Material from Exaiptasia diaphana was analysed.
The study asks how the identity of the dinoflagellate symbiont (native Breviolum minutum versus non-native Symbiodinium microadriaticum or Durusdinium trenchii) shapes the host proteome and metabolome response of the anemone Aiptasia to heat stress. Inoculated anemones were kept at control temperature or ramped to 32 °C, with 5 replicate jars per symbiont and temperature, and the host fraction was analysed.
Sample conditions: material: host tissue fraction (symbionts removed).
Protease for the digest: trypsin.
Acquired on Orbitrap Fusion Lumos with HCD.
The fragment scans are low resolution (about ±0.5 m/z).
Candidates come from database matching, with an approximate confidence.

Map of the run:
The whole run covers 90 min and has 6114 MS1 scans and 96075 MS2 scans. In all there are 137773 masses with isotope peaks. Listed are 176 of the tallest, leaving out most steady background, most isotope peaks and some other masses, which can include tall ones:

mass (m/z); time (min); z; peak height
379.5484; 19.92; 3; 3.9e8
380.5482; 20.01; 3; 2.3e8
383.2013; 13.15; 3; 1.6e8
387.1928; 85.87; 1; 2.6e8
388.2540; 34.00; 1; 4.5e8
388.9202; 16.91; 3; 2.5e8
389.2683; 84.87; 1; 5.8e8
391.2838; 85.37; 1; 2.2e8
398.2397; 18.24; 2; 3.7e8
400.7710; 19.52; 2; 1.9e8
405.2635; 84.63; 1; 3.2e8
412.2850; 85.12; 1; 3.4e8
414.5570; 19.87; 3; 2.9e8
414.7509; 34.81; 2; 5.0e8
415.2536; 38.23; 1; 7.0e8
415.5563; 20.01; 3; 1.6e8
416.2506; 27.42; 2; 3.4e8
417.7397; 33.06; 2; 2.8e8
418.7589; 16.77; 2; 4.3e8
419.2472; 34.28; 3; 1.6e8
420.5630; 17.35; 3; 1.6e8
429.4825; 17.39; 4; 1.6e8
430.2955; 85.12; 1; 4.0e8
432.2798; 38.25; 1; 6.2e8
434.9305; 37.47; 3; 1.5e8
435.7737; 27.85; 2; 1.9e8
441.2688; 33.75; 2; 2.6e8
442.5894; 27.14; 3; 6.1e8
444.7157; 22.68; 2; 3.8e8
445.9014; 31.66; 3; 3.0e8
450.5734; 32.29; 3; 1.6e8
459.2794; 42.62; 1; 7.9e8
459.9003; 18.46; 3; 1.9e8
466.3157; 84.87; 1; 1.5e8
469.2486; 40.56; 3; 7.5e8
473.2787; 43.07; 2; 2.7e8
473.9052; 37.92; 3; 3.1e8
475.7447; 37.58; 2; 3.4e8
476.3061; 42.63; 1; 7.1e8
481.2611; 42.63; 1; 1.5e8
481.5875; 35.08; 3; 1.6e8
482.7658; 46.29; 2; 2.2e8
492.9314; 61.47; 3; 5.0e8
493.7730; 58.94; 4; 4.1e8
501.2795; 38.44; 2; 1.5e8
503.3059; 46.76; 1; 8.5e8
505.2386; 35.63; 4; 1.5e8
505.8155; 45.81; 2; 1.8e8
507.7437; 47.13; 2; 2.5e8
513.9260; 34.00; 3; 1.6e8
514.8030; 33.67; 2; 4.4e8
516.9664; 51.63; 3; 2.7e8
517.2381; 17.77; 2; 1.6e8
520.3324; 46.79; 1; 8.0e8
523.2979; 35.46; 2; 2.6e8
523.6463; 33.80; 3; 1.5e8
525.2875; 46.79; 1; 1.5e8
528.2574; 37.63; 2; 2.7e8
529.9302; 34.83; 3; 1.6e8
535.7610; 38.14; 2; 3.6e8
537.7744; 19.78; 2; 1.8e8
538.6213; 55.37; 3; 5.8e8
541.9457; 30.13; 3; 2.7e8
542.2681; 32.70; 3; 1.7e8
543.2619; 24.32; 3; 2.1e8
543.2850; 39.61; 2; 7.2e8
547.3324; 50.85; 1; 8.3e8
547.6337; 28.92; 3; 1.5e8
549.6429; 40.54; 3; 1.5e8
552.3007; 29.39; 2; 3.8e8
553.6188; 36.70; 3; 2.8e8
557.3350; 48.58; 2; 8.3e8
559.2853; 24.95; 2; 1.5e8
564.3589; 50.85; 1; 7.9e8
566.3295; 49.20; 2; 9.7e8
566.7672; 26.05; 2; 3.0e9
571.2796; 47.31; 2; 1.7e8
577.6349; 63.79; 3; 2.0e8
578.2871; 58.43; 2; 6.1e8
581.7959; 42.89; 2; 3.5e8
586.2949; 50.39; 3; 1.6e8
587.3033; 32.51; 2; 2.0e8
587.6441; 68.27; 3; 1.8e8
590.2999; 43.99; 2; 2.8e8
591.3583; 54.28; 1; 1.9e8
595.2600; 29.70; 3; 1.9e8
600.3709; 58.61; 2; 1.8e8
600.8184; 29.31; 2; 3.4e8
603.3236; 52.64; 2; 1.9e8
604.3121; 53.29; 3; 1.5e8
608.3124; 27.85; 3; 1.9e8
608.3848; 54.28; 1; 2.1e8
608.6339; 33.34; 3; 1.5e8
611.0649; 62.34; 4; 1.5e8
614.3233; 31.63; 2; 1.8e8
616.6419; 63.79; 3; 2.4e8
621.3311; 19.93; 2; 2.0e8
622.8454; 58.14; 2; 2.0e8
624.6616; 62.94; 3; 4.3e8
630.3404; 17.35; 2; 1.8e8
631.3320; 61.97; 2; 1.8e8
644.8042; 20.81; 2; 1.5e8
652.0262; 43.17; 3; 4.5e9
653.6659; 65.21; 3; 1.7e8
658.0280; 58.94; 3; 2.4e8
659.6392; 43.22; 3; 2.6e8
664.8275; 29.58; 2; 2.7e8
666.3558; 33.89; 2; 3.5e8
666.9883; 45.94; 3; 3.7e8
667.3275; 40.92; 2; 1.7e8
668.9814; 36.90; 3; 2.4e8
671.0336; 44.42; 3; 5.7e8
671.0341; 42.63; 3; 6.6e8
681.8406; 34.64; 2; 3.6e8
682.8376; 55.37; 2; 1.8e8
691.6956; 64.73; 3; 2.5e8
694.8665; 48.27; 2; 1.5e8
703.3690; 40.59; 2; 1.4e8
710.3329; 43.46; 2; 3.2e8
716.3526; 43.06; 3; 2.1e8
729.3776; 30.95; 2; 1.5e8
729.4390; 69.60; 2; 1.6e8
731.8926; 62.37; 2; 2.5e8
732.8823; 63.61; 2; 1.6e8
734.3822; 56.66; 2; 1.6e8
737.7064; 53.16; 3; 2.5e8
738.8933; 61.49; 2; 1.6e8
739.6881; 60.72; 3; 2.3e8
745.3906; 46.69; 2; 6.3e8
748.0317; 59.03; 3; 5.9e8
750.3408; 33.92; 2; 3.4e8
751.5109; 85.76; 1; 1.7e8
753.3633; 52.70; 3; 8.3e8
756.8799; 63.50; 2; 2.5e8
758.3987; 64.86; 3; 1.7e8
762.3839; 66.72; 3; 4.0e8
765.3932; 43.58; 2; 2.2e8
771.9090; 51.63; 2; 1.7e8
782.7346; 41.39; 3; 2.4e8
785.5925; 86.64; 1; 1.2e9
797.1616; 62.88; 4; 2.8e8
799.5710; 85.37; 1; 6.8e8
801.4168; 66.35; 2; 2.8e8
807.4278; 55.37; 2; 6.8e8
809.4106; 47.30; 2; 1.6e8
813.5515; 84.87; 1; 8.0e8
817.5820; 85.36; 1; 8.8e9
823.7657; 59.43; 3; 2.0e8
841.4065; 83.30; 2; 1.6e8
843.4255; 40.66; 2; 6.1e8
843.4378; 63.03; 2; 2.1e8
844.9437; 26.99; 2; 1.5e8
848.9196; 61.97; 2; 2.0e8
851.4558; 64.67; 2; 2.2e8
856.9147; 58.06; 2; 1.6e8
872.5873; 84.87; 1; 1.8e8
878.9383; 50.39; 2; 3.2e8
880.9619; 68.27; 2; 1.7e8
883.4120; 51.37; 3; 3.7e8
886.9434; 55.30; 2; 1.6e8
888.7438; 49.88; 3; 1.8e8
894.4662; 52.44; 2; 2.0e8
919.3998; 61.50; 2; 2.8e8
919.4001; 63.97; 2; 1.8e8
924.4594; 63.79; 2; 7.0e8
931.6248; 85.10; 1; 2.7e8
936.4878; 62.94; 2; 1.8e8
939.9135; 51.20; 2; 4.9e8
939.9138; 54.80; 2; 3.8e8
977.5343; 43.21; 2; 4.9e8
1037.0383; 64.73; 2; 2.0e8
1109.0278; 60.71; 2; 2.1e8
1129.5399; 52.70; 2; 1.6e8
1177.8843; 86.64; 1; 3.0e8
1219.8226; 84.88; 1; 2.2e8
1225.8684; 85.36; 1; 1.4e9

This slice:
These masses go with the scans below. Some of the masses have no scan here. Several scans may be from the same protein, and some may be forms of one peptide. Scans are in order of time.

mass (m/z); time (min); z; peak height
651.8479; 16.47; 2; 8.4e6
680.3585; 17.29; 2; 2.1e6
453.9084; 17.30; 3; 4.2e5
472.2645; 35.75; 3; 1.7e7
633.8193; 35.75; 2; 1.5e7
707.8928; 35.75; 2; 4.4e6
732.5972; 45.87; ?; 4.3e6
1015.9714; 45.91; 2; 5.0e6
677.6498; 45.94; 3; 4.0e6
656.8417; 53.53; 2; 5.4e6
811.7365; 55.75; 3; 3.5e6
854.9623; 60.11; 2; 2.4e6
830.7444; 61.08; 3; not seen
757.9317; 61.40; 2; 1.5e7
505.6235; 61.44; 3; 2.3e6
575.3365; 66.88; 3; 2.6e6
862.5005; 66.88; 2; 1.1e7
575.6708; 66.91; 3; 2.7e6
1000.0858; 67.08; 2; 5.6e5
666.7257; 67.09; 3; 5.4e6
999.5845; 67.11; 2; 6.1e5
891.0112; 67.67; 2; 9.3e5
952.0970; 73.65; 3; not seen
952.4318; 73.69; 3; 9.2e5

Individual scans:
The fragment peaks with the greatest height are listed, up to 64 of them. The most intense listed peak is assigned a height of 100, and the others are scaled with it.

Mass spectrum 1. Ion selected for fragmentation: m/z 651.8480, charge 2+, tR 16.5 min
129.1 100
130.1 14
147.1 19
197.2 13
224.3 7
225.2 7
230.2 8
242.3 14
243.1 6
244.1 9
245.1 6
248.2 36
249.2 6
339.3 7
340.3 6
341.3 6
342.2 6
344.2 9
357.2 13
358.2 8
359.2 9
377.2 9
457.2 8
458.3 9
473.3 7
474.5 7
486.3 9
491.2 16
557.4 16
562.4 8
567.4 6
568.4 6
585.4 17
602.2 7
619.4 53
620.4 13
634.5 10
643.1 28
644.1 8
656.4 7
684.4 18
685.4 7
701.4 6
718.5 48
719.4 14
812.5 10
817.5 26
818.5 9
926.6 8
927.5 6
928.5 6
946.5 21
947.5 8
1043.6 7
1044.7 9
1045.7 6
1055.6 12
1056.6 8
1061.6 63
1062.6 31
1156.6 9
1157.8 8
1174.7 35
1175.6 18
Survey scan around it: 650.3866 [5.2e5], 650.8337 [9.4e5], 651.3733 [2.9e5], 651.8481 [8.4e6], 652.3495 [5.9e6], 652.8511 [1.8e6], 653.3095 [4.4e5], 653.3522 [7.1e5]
Best hit: KLDEVVGANETK 99%
Source protein: Thioredoxin (A0A913WZC5)
Assigned peaks:
129.1: y(1)-H2O
147.1: y(1)
224.3: b(2)-H2O
225.2: b(2)-NH3
230.2: y(2)-H2O
242.3: b(2)
248.2: y(2)
339.3: b(3)-H2O
357.2: b(3)
359.2: y(3)-H2O
377.2: y(3)
458.3: a(4)
473.3: y(4)-H2O
486.3: b(4)
491.2: y(4)
557.4: a(5)
562.4: y(5)
567.4: b(5)-H2O
585.4: b(5)
602.2: y(6)-NH3
619.4: y(6)
620.4: y(6) isotope
643.1: prec-H2O^2
656.4: a(6)
684.4: b(6)
685.4: b(6) isotope
701.4: y(7)-NH3
718.5: y(7)
719.4: y(7) isotope
812.5: b(8)
817.5: y(8)
818.5: y(8) isotope
926.6: b(9)
946.5: y(9)
947.5: y(9) isotope
1043.6: y(10)-H2O
1055.6: b(10)
1056.6: b(10) isotope
1061.6: y(10)
1062.6: y(10) isotope
1156.6: b(11)
1157.8: b(11) isotope
1174.7: y(11)
1175.6: y(11) isotope

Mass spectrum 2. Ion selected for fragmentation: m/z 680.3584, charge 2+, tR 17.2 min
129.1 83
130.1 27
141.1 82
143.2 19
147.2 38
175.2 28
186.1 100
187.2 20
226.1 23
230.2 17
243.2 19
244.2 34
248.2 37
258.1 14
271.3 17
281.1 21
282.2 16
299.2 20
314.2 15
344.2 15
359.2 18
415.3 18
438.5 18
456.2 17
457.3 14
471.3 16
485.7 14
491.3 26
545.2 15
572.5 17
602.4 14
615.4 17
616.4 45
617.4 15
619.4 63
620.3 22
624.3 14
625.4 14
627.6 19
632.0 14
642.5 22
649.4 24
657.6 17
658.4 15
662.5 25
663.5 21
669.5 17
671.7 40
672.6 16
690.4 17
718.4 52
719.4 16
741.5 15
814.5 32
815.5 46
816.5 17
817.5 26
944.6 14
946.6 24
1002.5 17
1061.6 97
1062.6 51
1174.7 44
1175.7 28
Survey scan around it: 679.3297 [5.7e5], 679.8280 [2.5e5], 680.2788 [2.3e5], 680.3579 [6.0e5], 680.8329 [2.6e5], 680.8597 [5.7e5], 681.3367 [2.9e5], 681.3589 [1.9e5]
Compared with scan 1, the neutral mass is about 57.02 Da heavier. Shared peaks include scan 1's y(2), y(4), y(6), y(7), y(8), y(9), y(10) and y(11). Moved by the same mass: scan 1's b(2) to 299.2, b(5) to 642.5, b(6) to 741.5.
Best hit: [Carbamidomethyl]-KLDEVVGANETK 85%
Source protein: Thioredoxin (A0A913WZC5)
Assigned peaks:
129.1: y(1)-H2O
147.2: y(1)
186.1: b(1)
230.2: y(2)-H2O
248.2: y(2)
271.3: a(2)
299.2: b(2)
359.2: y(3)-H2O
491.3: y(4)
602.4: y(6)-NH3
619.4: y(6)
620.3: y(6) isotope
625.4: b(5)-NH3
642.5: b(5)
671.7: prec-H2O^2
718.4: y(7)
719.4: y(7) isotope
741.5: b(6)
817.5: y(8)
946.6: y(9)
1061.6: y(10)
1062.6: y(10) isotope
1174.7: y(11)
1175.7: y(11) isotope

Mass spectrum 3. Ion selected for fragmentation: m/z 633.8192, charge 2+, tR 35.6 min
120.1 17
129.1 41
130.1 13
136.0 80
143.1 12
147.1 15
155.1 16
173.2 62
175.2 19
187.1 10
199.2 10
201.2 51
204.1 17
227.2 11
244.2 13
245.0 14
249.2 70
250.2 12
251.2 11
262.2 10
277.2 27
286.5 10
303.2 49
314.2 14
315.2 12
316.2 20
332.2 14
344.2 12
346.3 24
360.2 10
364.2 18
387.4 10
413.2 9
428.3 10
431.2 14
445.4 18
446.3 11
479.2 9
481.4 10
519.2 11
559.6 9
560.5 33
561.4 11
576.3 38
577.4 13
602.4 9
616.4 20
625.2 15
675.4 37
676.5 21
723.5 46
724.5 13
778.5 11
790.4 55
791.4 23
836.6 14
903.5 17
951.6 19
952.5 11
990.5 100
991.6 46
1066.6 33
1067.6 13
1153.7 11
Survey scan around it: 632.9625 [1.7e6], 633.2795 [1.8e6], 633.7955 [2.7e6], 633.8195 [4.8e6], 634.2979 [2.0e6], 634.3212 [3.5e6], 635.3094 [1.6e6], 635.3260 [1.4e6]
Best hit: IYSIDVGTDQR 99%
Source protein: Methanethiol oxidase (A0A913X4R7)
Assigned peaks:
136.0: imm(Y)
175.2: y(1)
249.2: a(2)
277.2: b(2)
303.2: y(2)
346.3: b(3)-H2O
364.2: b(3)
519.2: y(4)
576.3: y(5)
675.4: y(6)
676.5: y(6) isotope
790.4: y(7)
791.4: y(7) isotope
903.5: y(8)
990.5: y(9)
991.6: y(9) isotope
1153.7: y(10)

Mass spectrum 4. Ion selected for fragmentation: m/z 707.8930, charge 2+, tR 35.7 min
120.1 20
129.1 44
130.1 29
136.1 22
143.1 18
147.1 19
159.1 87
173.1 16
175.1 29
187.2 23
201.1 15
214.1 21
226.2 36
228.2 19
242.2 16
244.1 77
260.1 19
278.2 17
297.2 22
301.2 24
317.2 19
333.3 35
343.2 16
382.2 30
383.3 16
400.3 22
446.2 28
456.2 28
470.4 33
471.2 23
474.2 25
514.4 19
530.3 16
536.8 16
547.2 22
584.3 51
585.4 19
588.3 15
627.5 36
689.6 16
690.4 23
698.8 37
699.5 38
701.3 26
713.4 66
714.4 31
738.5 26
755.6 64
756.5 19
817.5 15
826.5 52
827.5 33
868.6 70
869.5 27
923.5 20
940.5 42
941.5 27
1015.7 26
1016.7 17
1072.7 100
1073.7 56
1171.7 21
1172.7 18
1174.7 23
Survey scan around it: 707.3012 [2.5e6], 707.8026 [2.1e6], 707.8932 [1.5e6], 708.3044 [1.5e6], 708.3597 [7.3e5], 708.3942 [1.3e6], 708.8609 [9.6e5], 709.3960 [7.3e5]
Best hit: ENVGFIQLNRPK 99%
Source protein: Enoyl-CoA hydratase, mitochondrial (A0A913Y3E0)
Assigned peaks:
120.1: imm(F)
129.1: y(1)-H2O
147.1: y(1)
226.2: y(2)-H2O or b(2)-H2O
244.1: b(2) or y(2)
343.2: b(3)
382.2: b(4)-H2O or y(3)-H2O
400.3: y(3) or b(4)
514.4: y(4)
530.3: b(5)-NH3
536.8: y(9)^2
547.2: b(5)
627.5: y(5)
698.8: prec-H2O^2
738.5: y(6)-NH3
755.6: y(6)
756.5: y(6) isotope
868.6: y(7)
869.5: y(7) isotope
1015.7: y(8) or b(9)
1072.7: y(9)
1073.7: y(9) isotope
1171.7: y(10) or b(10)

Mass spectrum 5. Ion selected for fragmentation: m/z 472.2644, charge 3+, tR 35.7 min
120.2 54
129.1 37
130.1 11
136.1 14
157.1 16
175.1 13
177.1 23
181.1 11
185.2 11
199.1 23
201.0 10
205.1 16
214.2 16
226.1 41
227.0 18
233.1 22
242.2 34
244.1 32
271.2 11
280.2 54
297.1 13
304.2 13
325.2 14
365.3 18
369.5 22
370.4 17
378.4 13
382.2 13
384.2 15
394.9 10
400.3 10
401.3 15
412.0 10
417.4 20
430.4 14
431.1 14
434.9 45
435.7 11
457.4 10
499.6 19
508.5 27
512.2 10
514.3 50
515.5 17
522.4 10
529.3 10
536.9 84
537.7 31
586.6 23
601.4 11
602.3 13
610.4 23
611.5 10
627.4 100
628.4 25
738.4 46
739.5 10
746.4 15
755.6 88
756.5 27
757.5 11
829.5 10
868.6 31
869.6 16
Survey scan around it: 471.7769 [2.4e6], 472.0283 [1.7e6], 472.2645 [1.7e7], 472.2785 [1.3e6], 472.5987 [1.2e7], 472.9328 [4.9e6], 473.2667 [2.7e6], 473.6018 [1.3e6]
Same neutral mass as scan 4, at another charge and at about the same time. The peaks in common include scan 4's y(4), y(5), y(6), y(7) and y(9)^2.
Best hit: ENVGFIQLNRPK 99%
Source protein: Enoyl-CoA hydratase, mitochondrial (A0A913Y3E0)
Assigned peaks:
120.2: imm(F)
129.1: y(1)-H2O
226.1: b(2)-H2O or y(2)-H2O
244.1: b(2) or y(2)
325.2: b(3)-H2O
378.4: y(6)^2
382.2: b(4)-H2O or y(3)-H2O
394.9: b(7)^2
400.3: y(3)
434.9: y(7)^2
508.5: y(8)^2 or b(9)^2
514.3: y(4)
515.5: y(4) isotope
536.9: y(9)^2
586.6: y(10)^2 or b(10)^2
610.4: y(5)-NH3
611.5: y(5)-NH3 isotope
627.4: y(5)
628.4: y(5) isotope
755.6: y(6)
756.5: y(6) isotope
868.6: y(7)
869.6: y(7) isotope

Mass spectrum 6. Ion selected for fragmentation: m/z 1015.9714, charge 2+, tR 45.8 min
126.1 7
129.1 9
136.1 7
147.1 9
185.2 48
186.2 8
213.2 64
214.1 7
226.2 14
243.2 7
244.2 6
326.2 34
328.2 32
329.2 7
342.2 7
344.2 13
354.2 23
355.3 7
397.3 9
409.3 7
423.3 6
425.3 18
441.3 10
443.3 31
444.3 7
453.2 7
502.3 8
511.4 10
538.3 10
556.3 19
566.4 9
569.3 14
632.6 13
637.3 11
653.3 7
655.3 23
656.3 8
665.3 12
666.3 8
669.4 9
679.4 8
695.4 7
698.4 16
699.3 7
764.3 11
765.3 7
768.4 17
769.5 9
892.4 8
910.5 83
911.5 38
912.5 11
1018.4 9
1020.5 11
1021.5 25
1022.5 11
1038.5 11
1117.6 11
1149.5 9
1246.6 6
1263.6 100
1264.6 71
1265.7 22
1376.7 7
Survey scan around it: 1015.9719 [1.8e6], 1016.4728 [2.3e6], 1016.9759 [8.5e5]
Best hit: VIDDPDLPQQPDEC[Carbamidomethyl]YVK 99%
Source protein: Methanethiol oxidase (A0A913X4R7)
Assigned peaks:
129.1: y(1)-H2O
136.1: imm(Y)
147.1: y(1)
185.2: a(2)
213.2: b(2)
328.2: b(3)
409.3: y(3)
425.3: b(4)-H2O
443.3: b(4)
444.3: b(4) isotope
569.3: y(4)
632.6: y(10)^2
637.3: b(6)-H2O
655.3: b(6)
656.3: b(6) isotope
698.4: y(5)
699.3: y(5) isotope
768.4: b(7)
769.5: b(7) isotope
892.4: y(7)-H2O
910.5: y(7)
911.5: y(7) isotope
1020.5: y(8)-H2O
1021.5: y(8)-NH3
1022.5: y(8)-NH3 isotope
1038.5: y(8)
1149.5: y(9)-NH3
1246.6: y(10)-NH3
1263.6: y(10)
1264.6: y(10) isotope
1376.7: y(11)

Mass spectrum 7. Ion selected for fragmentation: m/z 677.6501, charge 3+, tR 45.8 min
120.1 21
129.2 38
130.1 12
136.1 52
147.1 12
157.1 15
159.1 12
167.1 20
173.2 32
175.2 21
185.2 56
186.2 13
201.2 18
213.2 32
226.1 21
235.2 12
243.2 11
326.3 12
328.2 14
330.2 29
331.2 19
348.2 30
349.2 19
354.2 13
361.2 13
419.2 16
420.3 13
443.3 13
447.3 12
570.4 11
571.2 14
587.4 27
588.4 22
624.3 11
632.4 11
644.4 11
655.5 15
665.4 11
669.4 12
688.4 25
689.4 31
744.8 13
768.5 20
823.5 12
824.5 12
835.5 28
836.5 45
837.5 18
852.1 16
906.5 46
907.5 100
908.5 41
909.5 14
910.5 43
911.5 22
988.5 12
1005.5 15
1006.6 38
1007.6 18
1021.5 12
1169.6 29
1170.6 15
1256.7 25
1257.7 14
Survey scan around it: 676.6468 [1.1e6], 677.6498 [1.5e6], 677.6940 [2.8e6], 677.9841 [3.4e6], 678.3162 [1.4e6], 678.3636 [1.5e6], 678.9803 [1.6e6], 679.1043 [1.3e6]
The same neutral mass as scan 6, at another charge and at about the same time. Recurring here: that scan's b(2), b(3), b(4), b(6), b(7), y(1), y(7) and y(10)^2.
Best hit: VIDDPDLPQQPDEC[Carbamidomethyl]YVK 99%
Source protein: Methanethiol oxidase (A0A913X4R7)
Assigned peaks:
129.2: y(1)-H2O
136.1: imm(Y)
147.1: y(1)
185.2: a(2)
213.2: b(2)
328.2: b(3)
443.3: b(4)
632.4: y(10)^2
655.5: b(6)
768.5: b(7)
910.5: y(7)
911.5: y(7) isotope

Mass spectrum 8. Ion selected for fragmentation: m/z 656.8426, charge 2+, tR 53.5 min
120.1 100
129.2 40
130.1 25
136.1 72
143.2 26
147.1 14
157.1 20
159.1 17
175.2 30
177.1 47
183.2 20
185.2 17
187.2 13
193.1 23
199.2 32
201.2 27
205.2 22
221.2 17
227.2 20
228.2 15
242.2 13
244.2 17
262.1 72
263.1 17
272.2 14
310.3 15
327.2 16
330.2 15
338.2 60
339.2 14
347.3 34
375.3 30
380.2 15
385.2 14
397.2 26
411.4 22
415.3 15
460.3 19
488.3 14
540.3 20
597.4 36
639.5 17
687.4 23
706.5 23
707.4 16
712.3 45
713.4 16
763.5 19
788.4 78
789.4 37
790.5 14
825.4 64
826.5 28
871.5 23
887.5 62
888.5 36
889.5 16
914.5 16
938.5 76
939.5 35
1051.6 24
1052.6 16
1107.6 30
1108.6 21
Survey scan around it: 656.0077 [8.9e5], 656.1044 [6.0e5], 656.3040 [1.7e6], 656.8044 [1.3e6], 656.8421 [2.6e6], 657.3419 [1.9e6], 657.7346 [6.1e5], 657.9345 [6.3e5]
Best hit: GGFILIDGETYK 99%
Source protein: Methanethiol oxidase (A0A913X4R7)
Assigned peaks:
120.1: imm(F)
129.2: y(1)-H2O
136.1: imm(Y)
147.1: y(1)
262.1: b(3)
310.3: y(2)
347.3: a(4)
375.3: b(4)
411.4: y(3)
460.3: a(5)
488.3: b(5)
540.3: y(4)
597.4: y(5)
712.3: y(6)
713.4: y(6) isotope
825.4: y(7)
826.5: y(7) isotope
938.5: y(8)
939.5: y(8) isotope
1051.6: y(9)
1052.6: y(9) isotope

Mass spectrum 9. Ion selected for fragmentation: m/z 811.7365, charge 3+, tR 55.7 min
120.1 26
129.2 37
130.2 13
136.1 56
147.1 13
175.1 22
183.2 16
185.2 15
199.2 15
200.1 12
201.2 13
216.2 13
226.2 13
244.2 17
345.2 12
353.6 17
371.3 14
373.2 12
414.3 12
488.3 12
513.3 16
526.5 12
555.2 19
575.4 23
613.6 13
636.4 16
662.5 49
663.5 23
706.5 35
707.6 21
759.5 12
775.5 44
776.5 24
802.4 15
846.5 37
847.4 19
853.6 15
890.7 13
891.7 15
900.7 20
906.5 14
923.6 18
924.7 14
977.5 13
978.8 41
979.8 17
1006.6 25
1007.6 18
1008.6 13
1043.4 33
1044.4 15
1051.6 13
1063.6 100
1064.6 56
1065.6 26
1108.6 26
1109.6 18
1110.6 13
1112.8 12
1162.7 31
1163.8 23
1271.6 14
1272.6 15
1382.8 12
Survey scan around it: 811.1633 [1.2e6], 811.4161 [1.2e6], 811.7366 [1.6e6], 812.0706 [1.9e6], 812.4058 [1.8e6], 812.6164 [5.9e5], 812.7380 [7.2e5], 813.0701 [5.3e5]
Best hit: FLHDPNQAQGYVGC[Carbamidomethyl]ALSSTIVR 99%
Source protein: Methanethiol oxidase (A0A913X4R7)
Assigned peaks:
120.1: imm(F)
136.1: imm(Y)
175.1: y(1)
488.3: y(4)
513.3: b(4)
526.5: b(9)^2
575.4: y(5)
636.4: b(11)^2
662.5: y(6)
775.5: y(7)
776.5: y(7) isotope
846.5: y(8)
847.4: y(8) isotope
906.5: b(8)-NH3
923.6: b(8)
1006.6: y(9)
1007.6: y(9) isotope
1051.6: b(9)
1063.6: y(10)
1064.6: y(10) isotope
1108.6: b(10)
1109.6: b(10) isotope
1162.7: y(11)
1163.8: y(11) isotope
1271.6: b(11)
1382.8: y(13)

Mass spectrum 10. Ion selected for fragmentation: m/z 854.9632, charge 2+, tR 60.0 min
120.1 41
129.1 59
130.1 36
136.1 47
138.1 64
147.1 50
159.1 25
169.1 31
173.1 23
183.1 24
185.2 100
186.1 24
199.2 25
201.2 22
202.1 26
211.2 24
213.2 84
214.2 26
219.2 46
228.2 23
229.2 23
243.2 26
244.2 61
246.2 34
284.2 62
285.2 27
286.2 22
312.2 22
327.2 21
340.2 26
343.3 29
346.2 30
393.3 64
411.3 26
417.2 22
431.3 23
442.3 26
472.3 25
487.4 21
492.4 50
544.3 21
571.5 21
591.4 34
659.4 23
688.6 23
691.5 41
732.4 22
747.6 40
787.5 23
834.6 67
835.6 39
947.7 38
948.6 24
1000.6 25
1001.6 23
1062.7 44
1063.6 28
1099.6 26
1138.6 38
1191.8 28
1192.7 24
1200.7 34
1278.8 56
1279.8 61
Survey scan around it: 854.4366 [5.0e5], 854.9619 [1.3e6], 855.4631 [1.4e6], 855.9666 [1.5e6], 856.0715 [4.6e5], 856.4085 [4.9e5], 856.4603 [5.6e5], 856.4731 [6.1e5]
Best hit: IVAM[Oxidation]SEDLSGVVVFVK 99%
Source protein: Thioredoxin (A0A913WZC5)
Assigned peaks:
120.1: imm(F)
129.1: y(1)-H2O
147.1: y(1)
185.2: a(2)
213.2: b(2)
228.2: y(2)-H2O
246.2: y(2)
284.2: b(3)
393.3: y(3)
431.3: b(4)
492.4: y(4)
591.4: y(5)
747.6: y(7)
834.6: y(8)
835.6: y(8) isotope
947.7: y(9)
948.6: y(9) isotope
1062.7: y(10)
1063.6: y(10) isotope
1191.8: y(11)
1192.7: y(11) isotope
1278.8: y(12)

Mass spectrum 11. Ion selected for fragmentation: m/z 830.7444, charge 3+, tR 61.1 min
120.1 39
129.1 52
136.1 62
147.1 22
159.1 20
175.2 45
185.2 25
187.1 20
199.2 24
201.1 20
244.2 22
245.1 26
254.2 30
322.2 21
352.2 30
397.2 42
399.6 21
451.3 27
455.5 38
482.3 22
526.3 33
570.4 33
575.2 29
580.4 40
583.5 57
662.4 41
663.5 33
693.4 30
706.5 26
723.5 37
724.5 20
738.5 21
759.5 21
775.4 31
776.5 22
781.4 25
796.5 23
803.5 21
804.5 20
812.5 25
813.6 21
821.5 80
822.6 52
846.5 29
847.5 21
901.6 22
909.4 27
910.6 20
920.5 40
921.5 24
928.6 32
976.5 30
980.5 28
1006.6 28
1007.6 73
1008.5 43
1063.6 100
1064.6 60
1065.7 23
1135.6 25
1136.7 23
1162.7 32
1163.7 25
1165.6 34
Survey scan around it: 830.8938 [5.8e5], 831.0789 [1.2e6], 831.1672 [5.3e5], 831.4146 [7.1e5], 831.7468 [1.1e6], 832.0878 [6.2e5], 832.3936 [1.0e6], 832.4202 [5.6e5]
Best hit: [Carbamidomethyl]-FLHDPNQAQGYVGC[Carbamidomethyl]ALSSTIVR 35%; alternatively FLH[Carbamidomethyl]DPNQAQGYVGC[Carbamidomethyl]ALSSTIVR 30%
Source protein: Methanethiol oxidase (A0A913X4R7), if the peptide is right
Assigned peaks under the best match:
120.1: imm(F)
136.1: imm(Y)
175.2: y(1)
455.5: b(7)^2
570.4: b(4)
583.5: b(10)^2
662.4: y(6)
775.4: y(7)
781.4: b(6)
846.5: y(8)
909.4: b(7)
910.6: b(7) isotope
980.5: b(8)
1006.6: y(9)
1063.6: y(10)
1064.6: y(10) isotope
1162.7: y(11)
1163.7: y(11) isotope
1165.6: b(10)

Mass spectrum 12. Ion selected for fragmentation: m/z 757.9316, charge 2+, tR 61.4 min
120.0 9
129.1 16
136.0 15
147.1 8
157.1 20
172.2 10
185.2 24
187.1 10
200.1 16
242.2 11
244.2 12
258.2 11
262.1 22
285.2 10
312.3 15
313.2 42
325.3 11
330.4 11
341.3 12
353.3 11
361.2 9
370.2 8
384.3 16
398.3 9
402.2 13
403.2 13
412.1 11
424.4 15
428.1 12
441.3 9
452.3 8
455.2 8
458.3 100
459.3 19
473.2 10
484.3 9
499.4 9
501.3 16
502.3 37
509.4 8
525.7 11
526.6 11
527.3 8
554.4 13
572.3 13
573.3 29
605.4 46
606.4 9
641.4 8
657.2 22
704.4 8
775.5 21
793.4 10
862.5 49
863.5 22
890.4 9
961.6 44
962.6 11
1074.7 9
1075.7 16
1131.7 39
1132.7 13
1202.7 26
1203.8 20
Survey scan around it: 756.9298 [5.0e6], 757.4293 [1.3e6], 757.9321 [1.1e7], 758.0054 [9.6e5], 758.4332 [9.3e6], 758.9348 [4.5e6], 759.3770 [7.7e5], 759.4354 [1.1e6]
Best hit: ALQAGLVSAVFPVDK 99%
Source protein: Enoyl-CoA hydratase, mitochondrial (A0A913Y3E0)
Assigned peaks:
120.0: imm(F)
129.1: y(1)-H2O
147.1: y(1)
185.2: b(2)
244.2: y(2)-H2O
262.1: y(2)
285.2: a(3)
313.2: b(3)
361.2: y(3)
384.3: b(4)
424.4: b(5)-NH3
441.3: b(5)
458.3: y(4)
459.3: y(4) isotope
554.4: b(6)
605.4: y(5)
606.4: y(5) isotope
704.4: y(6)
775.5: y(7)
862.5: y(8)
863.5: y(8) isotope
961.6: y(9)
962.6: y(9) isotope
1074.7: y(10)
1131.7: y(11)
1132.7: y(11) isotope
1202.7: y(12)
1203.8: y(12) isotope

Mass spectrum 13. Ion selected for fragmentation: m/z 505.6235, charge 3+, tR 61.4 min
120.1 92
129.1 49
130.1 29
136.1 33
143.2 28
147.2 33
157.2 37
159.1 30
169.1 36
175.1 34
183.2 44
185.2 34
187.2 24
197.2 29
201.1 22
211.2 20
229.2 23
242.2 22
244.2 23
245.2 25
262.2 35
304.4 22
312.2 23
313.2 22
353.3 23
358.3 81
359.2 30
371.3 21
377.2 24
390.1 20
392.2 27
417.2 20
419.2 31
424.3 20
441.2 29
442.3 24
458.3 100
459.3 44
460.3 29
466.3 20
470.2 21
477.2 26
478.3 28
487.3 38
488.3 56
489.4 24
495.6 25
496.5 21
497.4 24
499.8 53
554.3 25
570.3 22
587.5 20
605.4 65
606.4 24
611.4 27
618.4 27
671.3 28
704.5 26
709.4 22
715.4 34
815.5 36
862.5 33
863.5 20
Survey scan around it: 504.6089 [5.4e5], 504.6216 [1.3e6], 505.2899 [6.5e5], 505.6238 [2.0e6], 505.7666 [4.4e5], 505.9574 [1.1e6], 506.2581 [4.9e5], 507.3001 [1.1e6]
The same neutral mass as scan 12, at another charge and at about the same time. The peaks in common include scan 12's b(5), b(6), y(1), y(2), y(4), y(5), y(6) and y(8).
Best hit: ALQAGLVSAVFPVDK 99%
Source protein: Enoyl-CoA hydratase, mitochondrial (A0A913Y3E0)
Assigned peaks:
120.1: imm(F)
129.1: y(1)-H2O
147.2: y(1)
157.2: a(2)
185.2: b(2)
244.2: y(2)-H2O
245.2: y(2)-NH3
262.2: y(2)
424.3: b(5)-NH3
441.2: b(5)
458.3: y(4)
499.8: prec-H2O^3
554.3: b(6)
605.4: y(5)
606.4: y(5) isotope
618.4: b(13)-H2O^2
704.5: y(6)
862.5: y(8)
863.5: y(8) isotope

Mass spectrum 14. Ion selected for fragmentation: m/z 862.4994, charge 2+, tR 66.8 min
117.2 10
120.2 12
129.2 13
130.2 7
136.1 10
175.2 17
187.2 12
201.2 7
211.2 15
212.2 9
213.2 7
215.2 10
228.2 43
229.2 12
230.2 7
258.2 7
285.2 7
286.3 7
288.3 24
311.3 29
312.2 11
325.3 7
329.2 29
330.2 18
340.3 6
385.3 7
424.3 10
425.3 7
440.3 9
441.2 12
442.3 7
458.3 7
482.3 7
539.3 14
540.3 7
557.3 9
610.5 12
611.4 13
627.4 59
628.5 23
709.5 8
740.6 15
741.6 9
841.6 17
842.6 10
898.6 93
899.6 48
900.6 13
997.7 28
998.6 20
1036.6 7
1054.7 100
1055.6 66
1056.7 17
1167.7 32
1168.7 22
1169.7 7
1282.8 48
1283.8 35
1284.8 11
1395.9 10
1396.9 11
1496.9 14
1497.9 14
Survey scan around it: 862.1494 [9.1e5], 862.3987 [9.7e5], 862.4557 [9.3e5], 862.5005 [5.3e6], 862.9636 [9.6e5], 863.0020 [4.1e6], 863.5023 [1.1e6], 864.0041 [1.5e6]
Best hit: VQTIDLGVGTIPLEIR 99%
Source protein: Methanethiol oxidase (A0A913X4R7)
Assigned peaks:
175.2: y(1)
211.2: b(2)-NH3
228.2: b(2)
288.3: y(2)
311.3: b(3)-H2O
329.2: b(3)
424.3: b(4)-H2O
442.3: b(4)
539.3: b(5)-H2O
557.3: b(5)
610.5: y(5)-NH3
627.4: y(5)
628.5: y(5) isotope
709.5: b(7)-H2O
740.6: y(6)
741.6: y(6) isotope
841.6: y(7)
842.6: y(7) isotope
898.6: y(8)
899.6: y(8) isotope
997.7: y(9)
998.6: y(9) isotope
1036.6: y(10)-H2O
1054.7: y(10)
1055.6: y(10) isotope
1167.7: y(11)
1168.7: y(11) isotope
1282.8: y(12)
1283.8: y(12) isotope
1395.9: y(13)
1396.9: y(13) isotope
1496.9: y(14)
1497.9: y(14) isotope

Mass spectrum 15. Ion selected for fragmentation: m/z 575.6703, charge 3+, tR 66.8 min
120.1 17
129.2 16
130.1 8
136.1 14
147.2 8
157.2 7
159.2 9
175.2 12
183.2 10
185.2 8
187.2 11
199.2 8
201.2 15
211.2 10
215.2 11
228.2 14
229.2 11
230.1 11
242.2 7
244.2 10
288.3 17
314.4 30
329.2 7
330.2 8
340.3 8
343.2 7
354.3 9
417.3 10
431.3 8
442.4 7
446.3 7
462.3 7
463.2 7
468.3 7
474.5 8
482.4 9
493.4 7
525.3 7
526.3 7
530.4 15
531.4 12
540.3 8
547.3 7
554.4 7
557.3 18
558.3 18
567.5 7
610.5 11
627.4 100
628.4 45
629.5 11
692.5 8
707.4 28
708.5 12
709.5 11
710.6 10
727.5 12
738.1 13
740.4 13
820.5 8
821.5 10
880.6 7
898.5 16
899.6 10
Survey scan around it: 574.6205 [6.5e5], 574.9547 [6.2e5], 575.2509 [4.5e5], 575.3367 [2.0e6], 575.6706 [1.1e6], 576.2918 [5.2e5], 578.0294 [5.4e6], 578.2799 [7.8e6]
Best hit: VQTIDLGVGTIPLEIR via the M+1 peak 99%
Source protein: Methanethiol oxidase (A0A913X4R7)
Assigned peaks:
157.2: y(1)-H2O
175.2: y(1)
228.2: b(2)
288.3: y(2)
314.4: y(5)^2
329.2: b(3)
417.3: y(3)
530.4: y(4)
557.3: b(5)
610.5: y(5)-NH3
627.4: y(5)
628.4: y(5) isotope
727.5: b(7)
740.4: y(6)
880.6: y(8)-H2O
898.5: y(8)
899.6: y(8) isotope

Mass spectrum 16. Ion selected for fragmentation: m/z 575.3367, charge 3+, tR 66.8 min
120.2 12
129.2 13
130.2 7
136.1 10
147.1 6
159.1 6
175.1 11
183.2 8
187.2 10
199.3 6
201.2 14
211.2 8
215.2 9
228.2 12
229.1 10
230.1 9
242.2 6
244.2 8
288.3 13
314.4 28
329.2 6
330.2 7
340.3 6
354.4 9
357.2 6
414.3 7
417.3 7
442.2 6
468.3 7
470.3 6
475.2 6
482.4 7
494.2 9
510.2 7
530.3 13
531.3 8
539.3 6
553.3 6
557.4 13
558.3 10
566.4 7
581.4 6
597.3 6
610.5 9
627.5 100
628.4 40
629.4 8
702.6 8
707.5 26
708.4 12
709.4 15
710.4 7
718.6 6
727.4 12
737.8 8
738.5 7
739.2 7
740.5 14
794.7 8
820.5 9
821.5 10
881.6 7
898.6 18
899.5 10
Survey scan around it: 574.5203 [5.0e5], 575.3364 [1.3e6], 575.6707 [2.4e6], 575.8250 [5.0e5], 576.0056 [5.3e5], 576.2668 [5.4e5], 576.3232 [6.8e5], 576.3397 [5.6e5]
The same neutral mass as scan 14, in a different charge state and at about the same time. The peaks in common include that scan's b(2), b(3), b(5), y(1), y(2), y(5), y(6) and y(8).
Best hit: VQTIDLGVGTIPLEIR 99%
Source protein: Methanethiol oxidase (A0A913X4R7)
Assigned peaks:
175.1: y(1)
211.2: b(2)-NH3
228.2: b(2)
288.3: y(2)
314.4: y(5)^2
329.2: b(3)
417.3: y(3)
530.3: y(4)
539.3: b(5)-H2O
557.4: b(5)
627.5: y(5)
628.4: y(5) isotope
709.4: b(7)-H2O
727.4: b(7)
740.5: y(6)
881.6: y(8)-NH3
898.6: y(8)
899.5: y(8) isotope

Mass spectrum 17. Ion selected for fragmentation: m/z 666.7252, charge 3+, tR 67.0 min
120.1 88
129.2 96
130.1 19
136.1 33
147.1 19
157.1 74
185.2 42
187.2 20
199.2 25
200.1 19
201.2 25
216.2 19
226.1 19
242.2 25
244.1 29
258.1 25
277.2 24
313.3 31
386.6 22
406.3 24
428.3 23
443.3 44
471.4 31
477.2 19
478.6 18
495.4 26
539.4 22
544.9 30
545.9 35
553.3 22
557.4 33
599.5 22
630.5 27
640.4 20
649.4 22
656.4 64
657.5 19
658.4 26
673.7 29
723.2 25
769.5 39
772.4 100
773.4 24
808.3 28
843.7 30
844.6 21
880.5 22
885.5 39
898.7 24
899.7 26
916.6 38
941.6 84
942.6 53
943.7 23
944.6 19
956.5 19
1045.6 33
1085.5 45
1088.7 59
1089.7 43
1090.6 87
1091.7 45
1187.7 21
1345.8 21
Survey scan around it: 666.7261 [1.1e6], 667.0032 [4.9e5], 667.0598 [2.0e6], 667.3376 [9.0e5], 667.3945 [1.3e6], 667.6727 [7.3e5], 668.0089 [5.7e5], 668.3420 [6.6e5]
Against scan 13, this peptide measures about 483.31 Da heavier. Recurring here: scan 13's b(2) and y(1). Shifted by that mass: that scan's y(4) to 941.6 (y(8) here), y(5) to 1088.7 (y(9) here), y(6) to 1187.7 (y(10) here), y(8) to 1345.8 (y(12) here).
Best hit: ALQAGLVSAVFPVDKLLEK 99%
Source protein: Enoyl-CoA hydratase, mitochondrial (A0A913Y3E0)
Assigned peaks:
120.1: imm(F)
129.2: y(1)-H2O
147.1: y(1)
157.1: a(2)
185.2: b(2)
258.1: y(2)-H2O
313.3: b(3)
406.3: b(9)^2
471.4: y(8)^2
539.4: y(15)^3
544.9: y(9)^2
630.5: y(5)
673.7: y(12)^2
723.2: y(13)^2
808.3: y(15)^2
843.7: y(16)^2
898.7: y(17)-H2O^2
941.6: y(8)
942.6: y(8) isotope
1088.7: y(9)
1089.7: y(9) isotope
1187.7: y(10)
1345.8: y(12)

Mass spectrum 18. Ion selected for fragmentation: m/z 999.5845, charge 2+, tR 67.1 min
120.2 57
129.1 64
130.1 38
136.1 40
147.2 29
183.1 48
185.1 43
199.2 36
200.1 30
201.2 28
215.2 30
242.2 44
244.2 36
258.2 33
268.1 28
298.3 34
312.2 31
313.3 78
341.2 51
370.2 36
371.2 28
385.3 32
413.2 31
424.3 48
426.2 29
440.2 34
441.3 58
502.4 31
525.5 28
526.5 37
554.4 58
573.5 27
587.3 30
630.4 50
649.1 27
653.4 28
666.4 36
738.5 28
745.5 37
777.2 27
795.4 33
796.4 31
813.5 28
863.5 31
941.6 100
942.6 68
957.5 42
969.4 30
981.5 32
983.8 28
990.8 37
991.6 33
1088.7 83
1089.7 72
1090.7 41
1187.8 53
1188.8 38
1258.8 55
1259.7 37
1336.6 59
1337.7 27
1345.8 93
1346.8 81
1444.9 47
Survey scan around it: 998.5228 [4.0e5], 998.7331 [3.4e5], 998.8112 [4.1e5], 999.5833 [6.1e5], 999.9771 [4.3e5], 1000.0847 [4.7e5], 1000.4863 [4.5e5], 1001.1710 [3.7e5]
The same neutral mass as scan 17, in a different charge state and at about the same time. The peaks in common include that scan's b(2), b(3), y(1), y(5), y(8), y(9), y(10) and y(12).
Best hit: ALQAGLVSAVFPVDKLLEK 99%
Source protein: Enoyl-CoA hydratase, mitochondrial (A0A913Y3E0)
Assigned peaks:
120.2: imm(F)
129.1: y(1)-H2O
147.2: y(1)
185.1: b(2)
313.3: b(3)
424.3: b(5)-NH3
441.3: b(5)
502.4: y(4)
554.4: b(6)
630.4: y(5)
653.4: b(7)
745.5: y(6)
941.6: y(8)
942.6: y(8) isotope
990.8: prec-H2O^2
1088.7: y(9)
1089.7: y(9) isotope
1187.8: y(10)
1188.8: y(10) isotope
1258.8: y(11)
1259.7: y(11) isotope
1345.8: y(12)
1346.8: y(12) isotope
1444.9: y(13)

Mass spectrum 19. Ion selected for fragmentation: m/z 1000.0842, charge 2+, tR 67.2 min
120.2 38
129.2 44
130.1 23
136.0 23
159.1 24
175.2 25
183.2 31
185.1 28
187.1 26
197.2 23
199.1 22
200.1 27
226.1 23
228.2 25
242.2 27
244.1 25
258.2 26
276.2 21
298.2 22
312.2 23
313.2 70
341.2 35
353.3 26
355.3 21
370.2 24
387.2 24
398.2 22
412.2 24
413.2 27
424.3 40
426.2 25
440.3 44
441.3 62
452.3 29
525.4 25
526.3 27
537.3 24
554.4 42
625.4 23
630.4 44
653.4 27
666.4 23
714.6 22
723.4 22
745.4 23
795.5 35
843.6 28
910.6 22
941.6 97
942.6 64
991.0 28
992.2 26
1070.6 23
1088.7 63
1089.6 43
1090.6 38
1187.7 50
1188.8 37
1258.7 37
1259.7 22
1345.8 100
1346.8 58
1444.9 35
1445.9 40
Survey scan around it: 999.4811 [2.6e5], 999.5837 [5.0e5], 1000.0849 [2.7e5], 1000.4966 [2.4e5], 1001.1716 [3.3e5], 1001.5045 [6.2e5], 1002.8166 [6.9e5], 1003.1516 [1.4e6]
Best hit: ALQAGLVSAVFPVDKLLEK via the M+1 peak 98%
Source protein: Enoyl-CoA hydratase, mitochondrial (A0A913Y3E0)
Assigned peaks:
120.2: imm(F)
129.2: y(1)-H2O
185.1: b(2)
258.2: y(2)-H2O
276.2: y(2)
313.2: b(3)
413.2: a(5)
424.3: b(5)-NH3
441.3: b(5)
526.3: a(6)
537.3: b(6)-NH3
554.4: b(6)
625.4: a(7)
630.4: y(5)
653.4: b(7)
723.4: b(8)-NH3
745.4: y(6)
843.6: y(16)^2
910.6: b(10)
941.6: y(8)
942.6: y(8) isotope
1070.6: y(9)-H2O
1088.7: y(9)
1089.6: y(9) isotope
1187.7: y(10)
1188.8: y(10) isotope
1258.7: y(11)
1259.7: y(11) isotope
1345.8: y(12)
1346.8: y(12) isotope
1444.9: y(13)

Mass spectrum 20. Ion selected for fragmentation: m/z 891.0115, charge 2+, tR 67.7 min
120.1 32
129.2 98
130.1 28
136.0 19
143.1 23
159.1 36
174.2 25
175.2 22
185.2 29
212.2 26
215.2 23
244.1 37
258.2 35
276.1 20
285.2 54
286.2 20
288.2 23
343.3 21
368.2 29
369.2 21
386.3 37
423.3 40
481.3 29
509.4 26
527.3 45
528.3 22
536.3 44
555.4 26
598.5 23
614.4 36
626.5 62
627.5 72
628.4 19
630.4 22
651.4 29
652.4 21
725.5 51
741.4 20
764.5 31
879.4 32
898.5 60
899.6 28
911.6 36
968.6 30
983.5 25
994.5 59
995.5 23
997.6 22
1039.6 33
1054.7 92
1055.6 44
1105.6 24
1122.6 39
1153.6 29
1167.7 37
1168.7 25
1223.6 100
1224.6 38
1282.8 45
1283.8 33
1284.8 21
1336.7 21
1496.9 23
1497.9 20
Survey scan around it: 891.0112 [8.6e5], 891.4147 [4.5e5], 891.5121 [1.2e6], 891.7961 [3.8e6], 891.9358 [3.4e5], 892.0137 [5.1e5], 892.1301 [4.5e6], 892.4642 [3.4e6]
Relative to scan 16, this peptide measures about 57.02 Da heavier. The peaks in common include that scan's y(1), y(2), y(5) and y(8). Shifted by that mass: scan 16's b(2) to 285.2, b(3) to 386.3, b(5) to 614.4.
Best hit: [Carbamidomethyl]-VQTIDLGVGTIPLEIR 70%
Source protein: Methanethiol oxidase (A0A913X4R7), if the peptide is right
Assigned peaks:
129.2: a(1)
175.2: y(1)
285.2: b(2)
288.2: y(2)
368.2: b(3)-H2O
386.3: b(3)
481.3: b(4)-H2O
614.4: b(5)
627.5: y(5)
628.4: y(5) isotope
898.5: y(8)
899.6: y(8) isotope
997.6: y(9)
1054.7: y(10)
1055.6: y(10) isotope
1167.7: y(11)
1168.7: y(11) isotope
1282.8: y(12)
1283.8: y(12) isotope
1496.9: y(14)
1497.9: y(14) isotope

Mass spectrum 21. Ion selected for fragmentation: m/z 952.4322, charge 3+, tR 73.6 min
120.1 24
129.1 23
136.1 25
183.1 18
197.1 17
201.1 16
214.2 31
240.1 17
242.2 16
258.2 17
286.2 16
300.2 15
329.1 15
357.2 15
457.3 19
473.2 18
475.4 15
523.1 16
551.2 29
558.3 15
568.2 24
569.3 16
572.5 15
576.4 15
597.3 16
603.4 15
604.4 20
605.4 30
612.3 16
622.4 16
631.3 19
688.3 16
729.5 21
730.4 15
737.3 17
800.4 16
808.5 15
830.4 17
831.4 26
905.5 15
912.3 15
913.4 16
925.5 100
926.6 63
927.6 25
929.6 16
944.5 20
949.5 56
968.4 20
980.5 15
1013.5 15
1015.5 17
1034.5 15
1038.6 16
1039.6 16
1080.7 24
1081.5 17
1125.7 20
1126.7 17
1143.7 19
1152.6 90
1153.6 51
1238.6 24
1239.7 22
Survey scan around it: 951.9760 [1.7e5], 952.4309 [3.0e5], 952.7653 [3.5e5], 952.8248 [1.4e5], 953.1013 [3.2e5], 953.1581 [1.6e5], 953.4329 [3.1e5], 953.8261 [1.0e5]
Best hit: VNVDENEETSEAEGISAMPTFFFYK via the M+1 peak 90%
Source protein: Thioredoxin (A0A913WZC5)
Assigned peaks:
120.1: imm(F)
136.1: imm(Y)
214.2: b(2)
457.3: y(3)
475.4: y(7)^2
576.4: y(9)^2
604.4: y(4)
800.4: b(7)
929.6: b(8)
944.5: b(18)-H2O^2
949.5: y(7)
1013.5: b(9)-NH3
1080.7: y(8)
1081.5: y(8) isotope
1238.6: y(10)
1239.7: y(10) isotope

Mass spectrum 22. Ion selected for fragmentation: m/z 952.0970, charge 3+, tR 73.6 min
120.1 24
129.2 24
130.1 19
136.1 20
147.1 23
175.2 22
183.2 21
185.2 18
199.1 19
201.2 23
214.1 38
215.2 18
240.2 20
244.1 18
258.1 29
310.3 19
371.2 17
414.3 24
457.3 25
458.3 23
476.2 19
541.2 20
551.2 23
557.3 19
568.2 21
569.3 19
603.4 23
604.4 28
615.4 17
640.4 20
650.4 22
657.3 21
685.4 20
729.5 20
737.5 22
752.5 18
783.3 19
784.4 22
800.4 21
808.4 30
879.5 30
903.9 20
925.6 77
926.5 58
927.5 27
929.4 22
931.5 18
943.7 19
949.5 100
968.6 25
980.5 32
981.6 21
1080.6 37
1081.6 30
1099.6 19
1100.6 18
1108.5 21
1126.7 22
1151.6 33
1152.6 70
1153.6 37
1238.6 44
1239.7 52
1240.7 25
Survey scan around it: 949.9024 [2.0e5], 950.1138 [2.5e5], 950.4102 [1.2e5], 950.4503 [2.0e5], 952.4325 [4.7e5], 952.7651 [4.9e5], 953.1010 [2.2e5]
Best hit: VNVDENEETSEAEGISAMPTFFFYK 99%
Source protein: Thioredoxin (A0A913WZC5)
Assigned peaks:
120.1: imm(F)
129.2: y(1)-H2O
136.1: imm(Y)
147.1: y(1)
214.1: b(2)
310.3: y(2)
457.3: y(3)
557.3: b(5)
604.4: y(4)
650.4: b(12)-H2O^2
752.5: b(14)^2
783.3: b(7)-NH3
800.4: b(7)
929.4: b(8)
931.5: y(7)-H2O
949.5: y(7)
1080.6: y(8)
1081.6: y(8) isotope
1099.6: b(10)-H2O
1151.6: y(9)
1238.6: y(10)

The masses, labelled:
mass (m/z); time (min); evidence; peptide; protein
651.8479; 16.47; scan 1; KLDEVVGANETK; Thioredoxin (A0A913WZC5)
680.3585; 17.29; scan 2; [Carbamidomethyl]-KLDEVVGANETK; Thioredoxin (A0A913WZC5)
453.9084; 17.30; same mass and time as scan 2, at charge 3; [Carbamidomethyl]-KLDEVVGANETK; Thioredoxin (A0A913WZC5)
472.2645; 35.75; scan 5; ENVGFIQLNRPK; Enoyl-CoA hydratase, mitochondrial (A0A913Y3E0)
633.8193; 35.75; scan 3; IYSIDVGTDQR; Methanethiol oxidase (A0A913X4R7)
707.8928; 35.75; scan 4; ENVGFIQLNRPK; Enoyl-CoA hydratase, mitochondrial (A0A913Y3E0)
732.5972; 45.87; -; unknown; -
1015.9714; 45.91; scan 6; VIDDPDLPQQPDEC[Carbamidomethyl]YVK; Methanethiol oxidase (A0A913X4R7)
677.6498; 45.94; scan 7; VIDDPDLPQQPDEC[Carbamidomethyl]YVK; Methanethiol oxidase (A0A913X4R7)
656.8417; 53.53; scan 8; GGFILIDGETYK; Methanethiol oxidase (A0A913X4R7)
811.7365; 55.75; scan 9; FLHDPNQAQGYVGC[Carbamidomethyl]ALSSTIVR; Methanethiol oxidase (A0A913X4R7)
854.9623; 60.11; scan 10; IVAM[Oxidation]SEDLSGVVVFVK; Thioredoxin (A0A913WZC5)
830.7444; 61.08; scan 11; [Carbamidomethyl]-FLHDPNQAQGYVGC[Carbamidomethyl]ALSSTIVR (only a guess); Methanethiol oxidase (A0A913X4R7), if the peptide is right
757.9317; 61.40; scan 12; ALQAGLVSAVFPVDK; Enoyl-CoA hydratase, mitochondrial (A0A913Y3E0)
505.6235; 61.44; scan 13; ALQAGLVSAVFPVDK; Enoyl-CoA hydratase, mitochondrial (A0A913Y3E0)
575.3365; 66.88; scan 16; VQTIDLGVGTIPLEIR; Methanethiol oxidase (A0A913X4R7)
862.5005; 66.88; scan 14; VQTIDLGVGTIPLEIR; Methanethiol oxidase (A0A913X4R7)
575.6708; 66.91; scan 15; VQTIDLGVGTIPLEIR via the M+1 peak; Methanethiol oxidase (A0A913X4R7)
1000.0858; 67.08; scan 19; ALQAGLVSAVFPVDKLLEK via the M+1 peak; Enoyl-CoA hydratase, mitochondrial (A0A913Y3E0)
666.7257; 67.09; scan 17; ALQAGLVSAVFPVDKLLEK; Enoyl-CoA hydratase, mitochondrial (A0A913Y3E0)
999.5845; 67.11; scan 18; ALQAGLVSAVFPVDKLLEK; Enoyl-CoA hydratase, mitochondrial (A0A913Y3E0)
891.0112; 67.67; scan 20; [Carbamidomethyl]-VQTIDLGVGTIPLEIR (uncertain); Methanethiol oxidase (A0A913X4R7), if the peptide is right
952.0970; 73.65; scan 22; VNVDENEETSEAEGISAMPTFFFYK; Thioredoxin (A0A913WZC5)
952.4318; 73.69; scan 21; VNVDENEETSEAEGISAMPTFFFYK via the M+1 peak; Thioredoxin (A0A913WZC5)

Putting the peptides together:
- Scans 1, 2, 10, 21 and 22: 3 peptides of Thioredoxin (A0A913WZC5). These scans cover residues 44-84 and 88-99 of its 108 residues.
- Scans 3, 6, 7, 8, 9, 14, 15 and 16: 5 peptides of Methanethiol oxidase (A0A913X4R7). These scans cover residues 112-122, 169-180, 247-284 and 371-387 of its 480 residues. Scans 11 and 20 may belong here too.
- Scans 4, 5, 12, 13, 17, 18 and 19: 3 peptides of Enoyl-CoA hydratase, mitochondrial (A0A913Y3E0). These scans cover residues 49-60 and 207-225 of its 294 residues.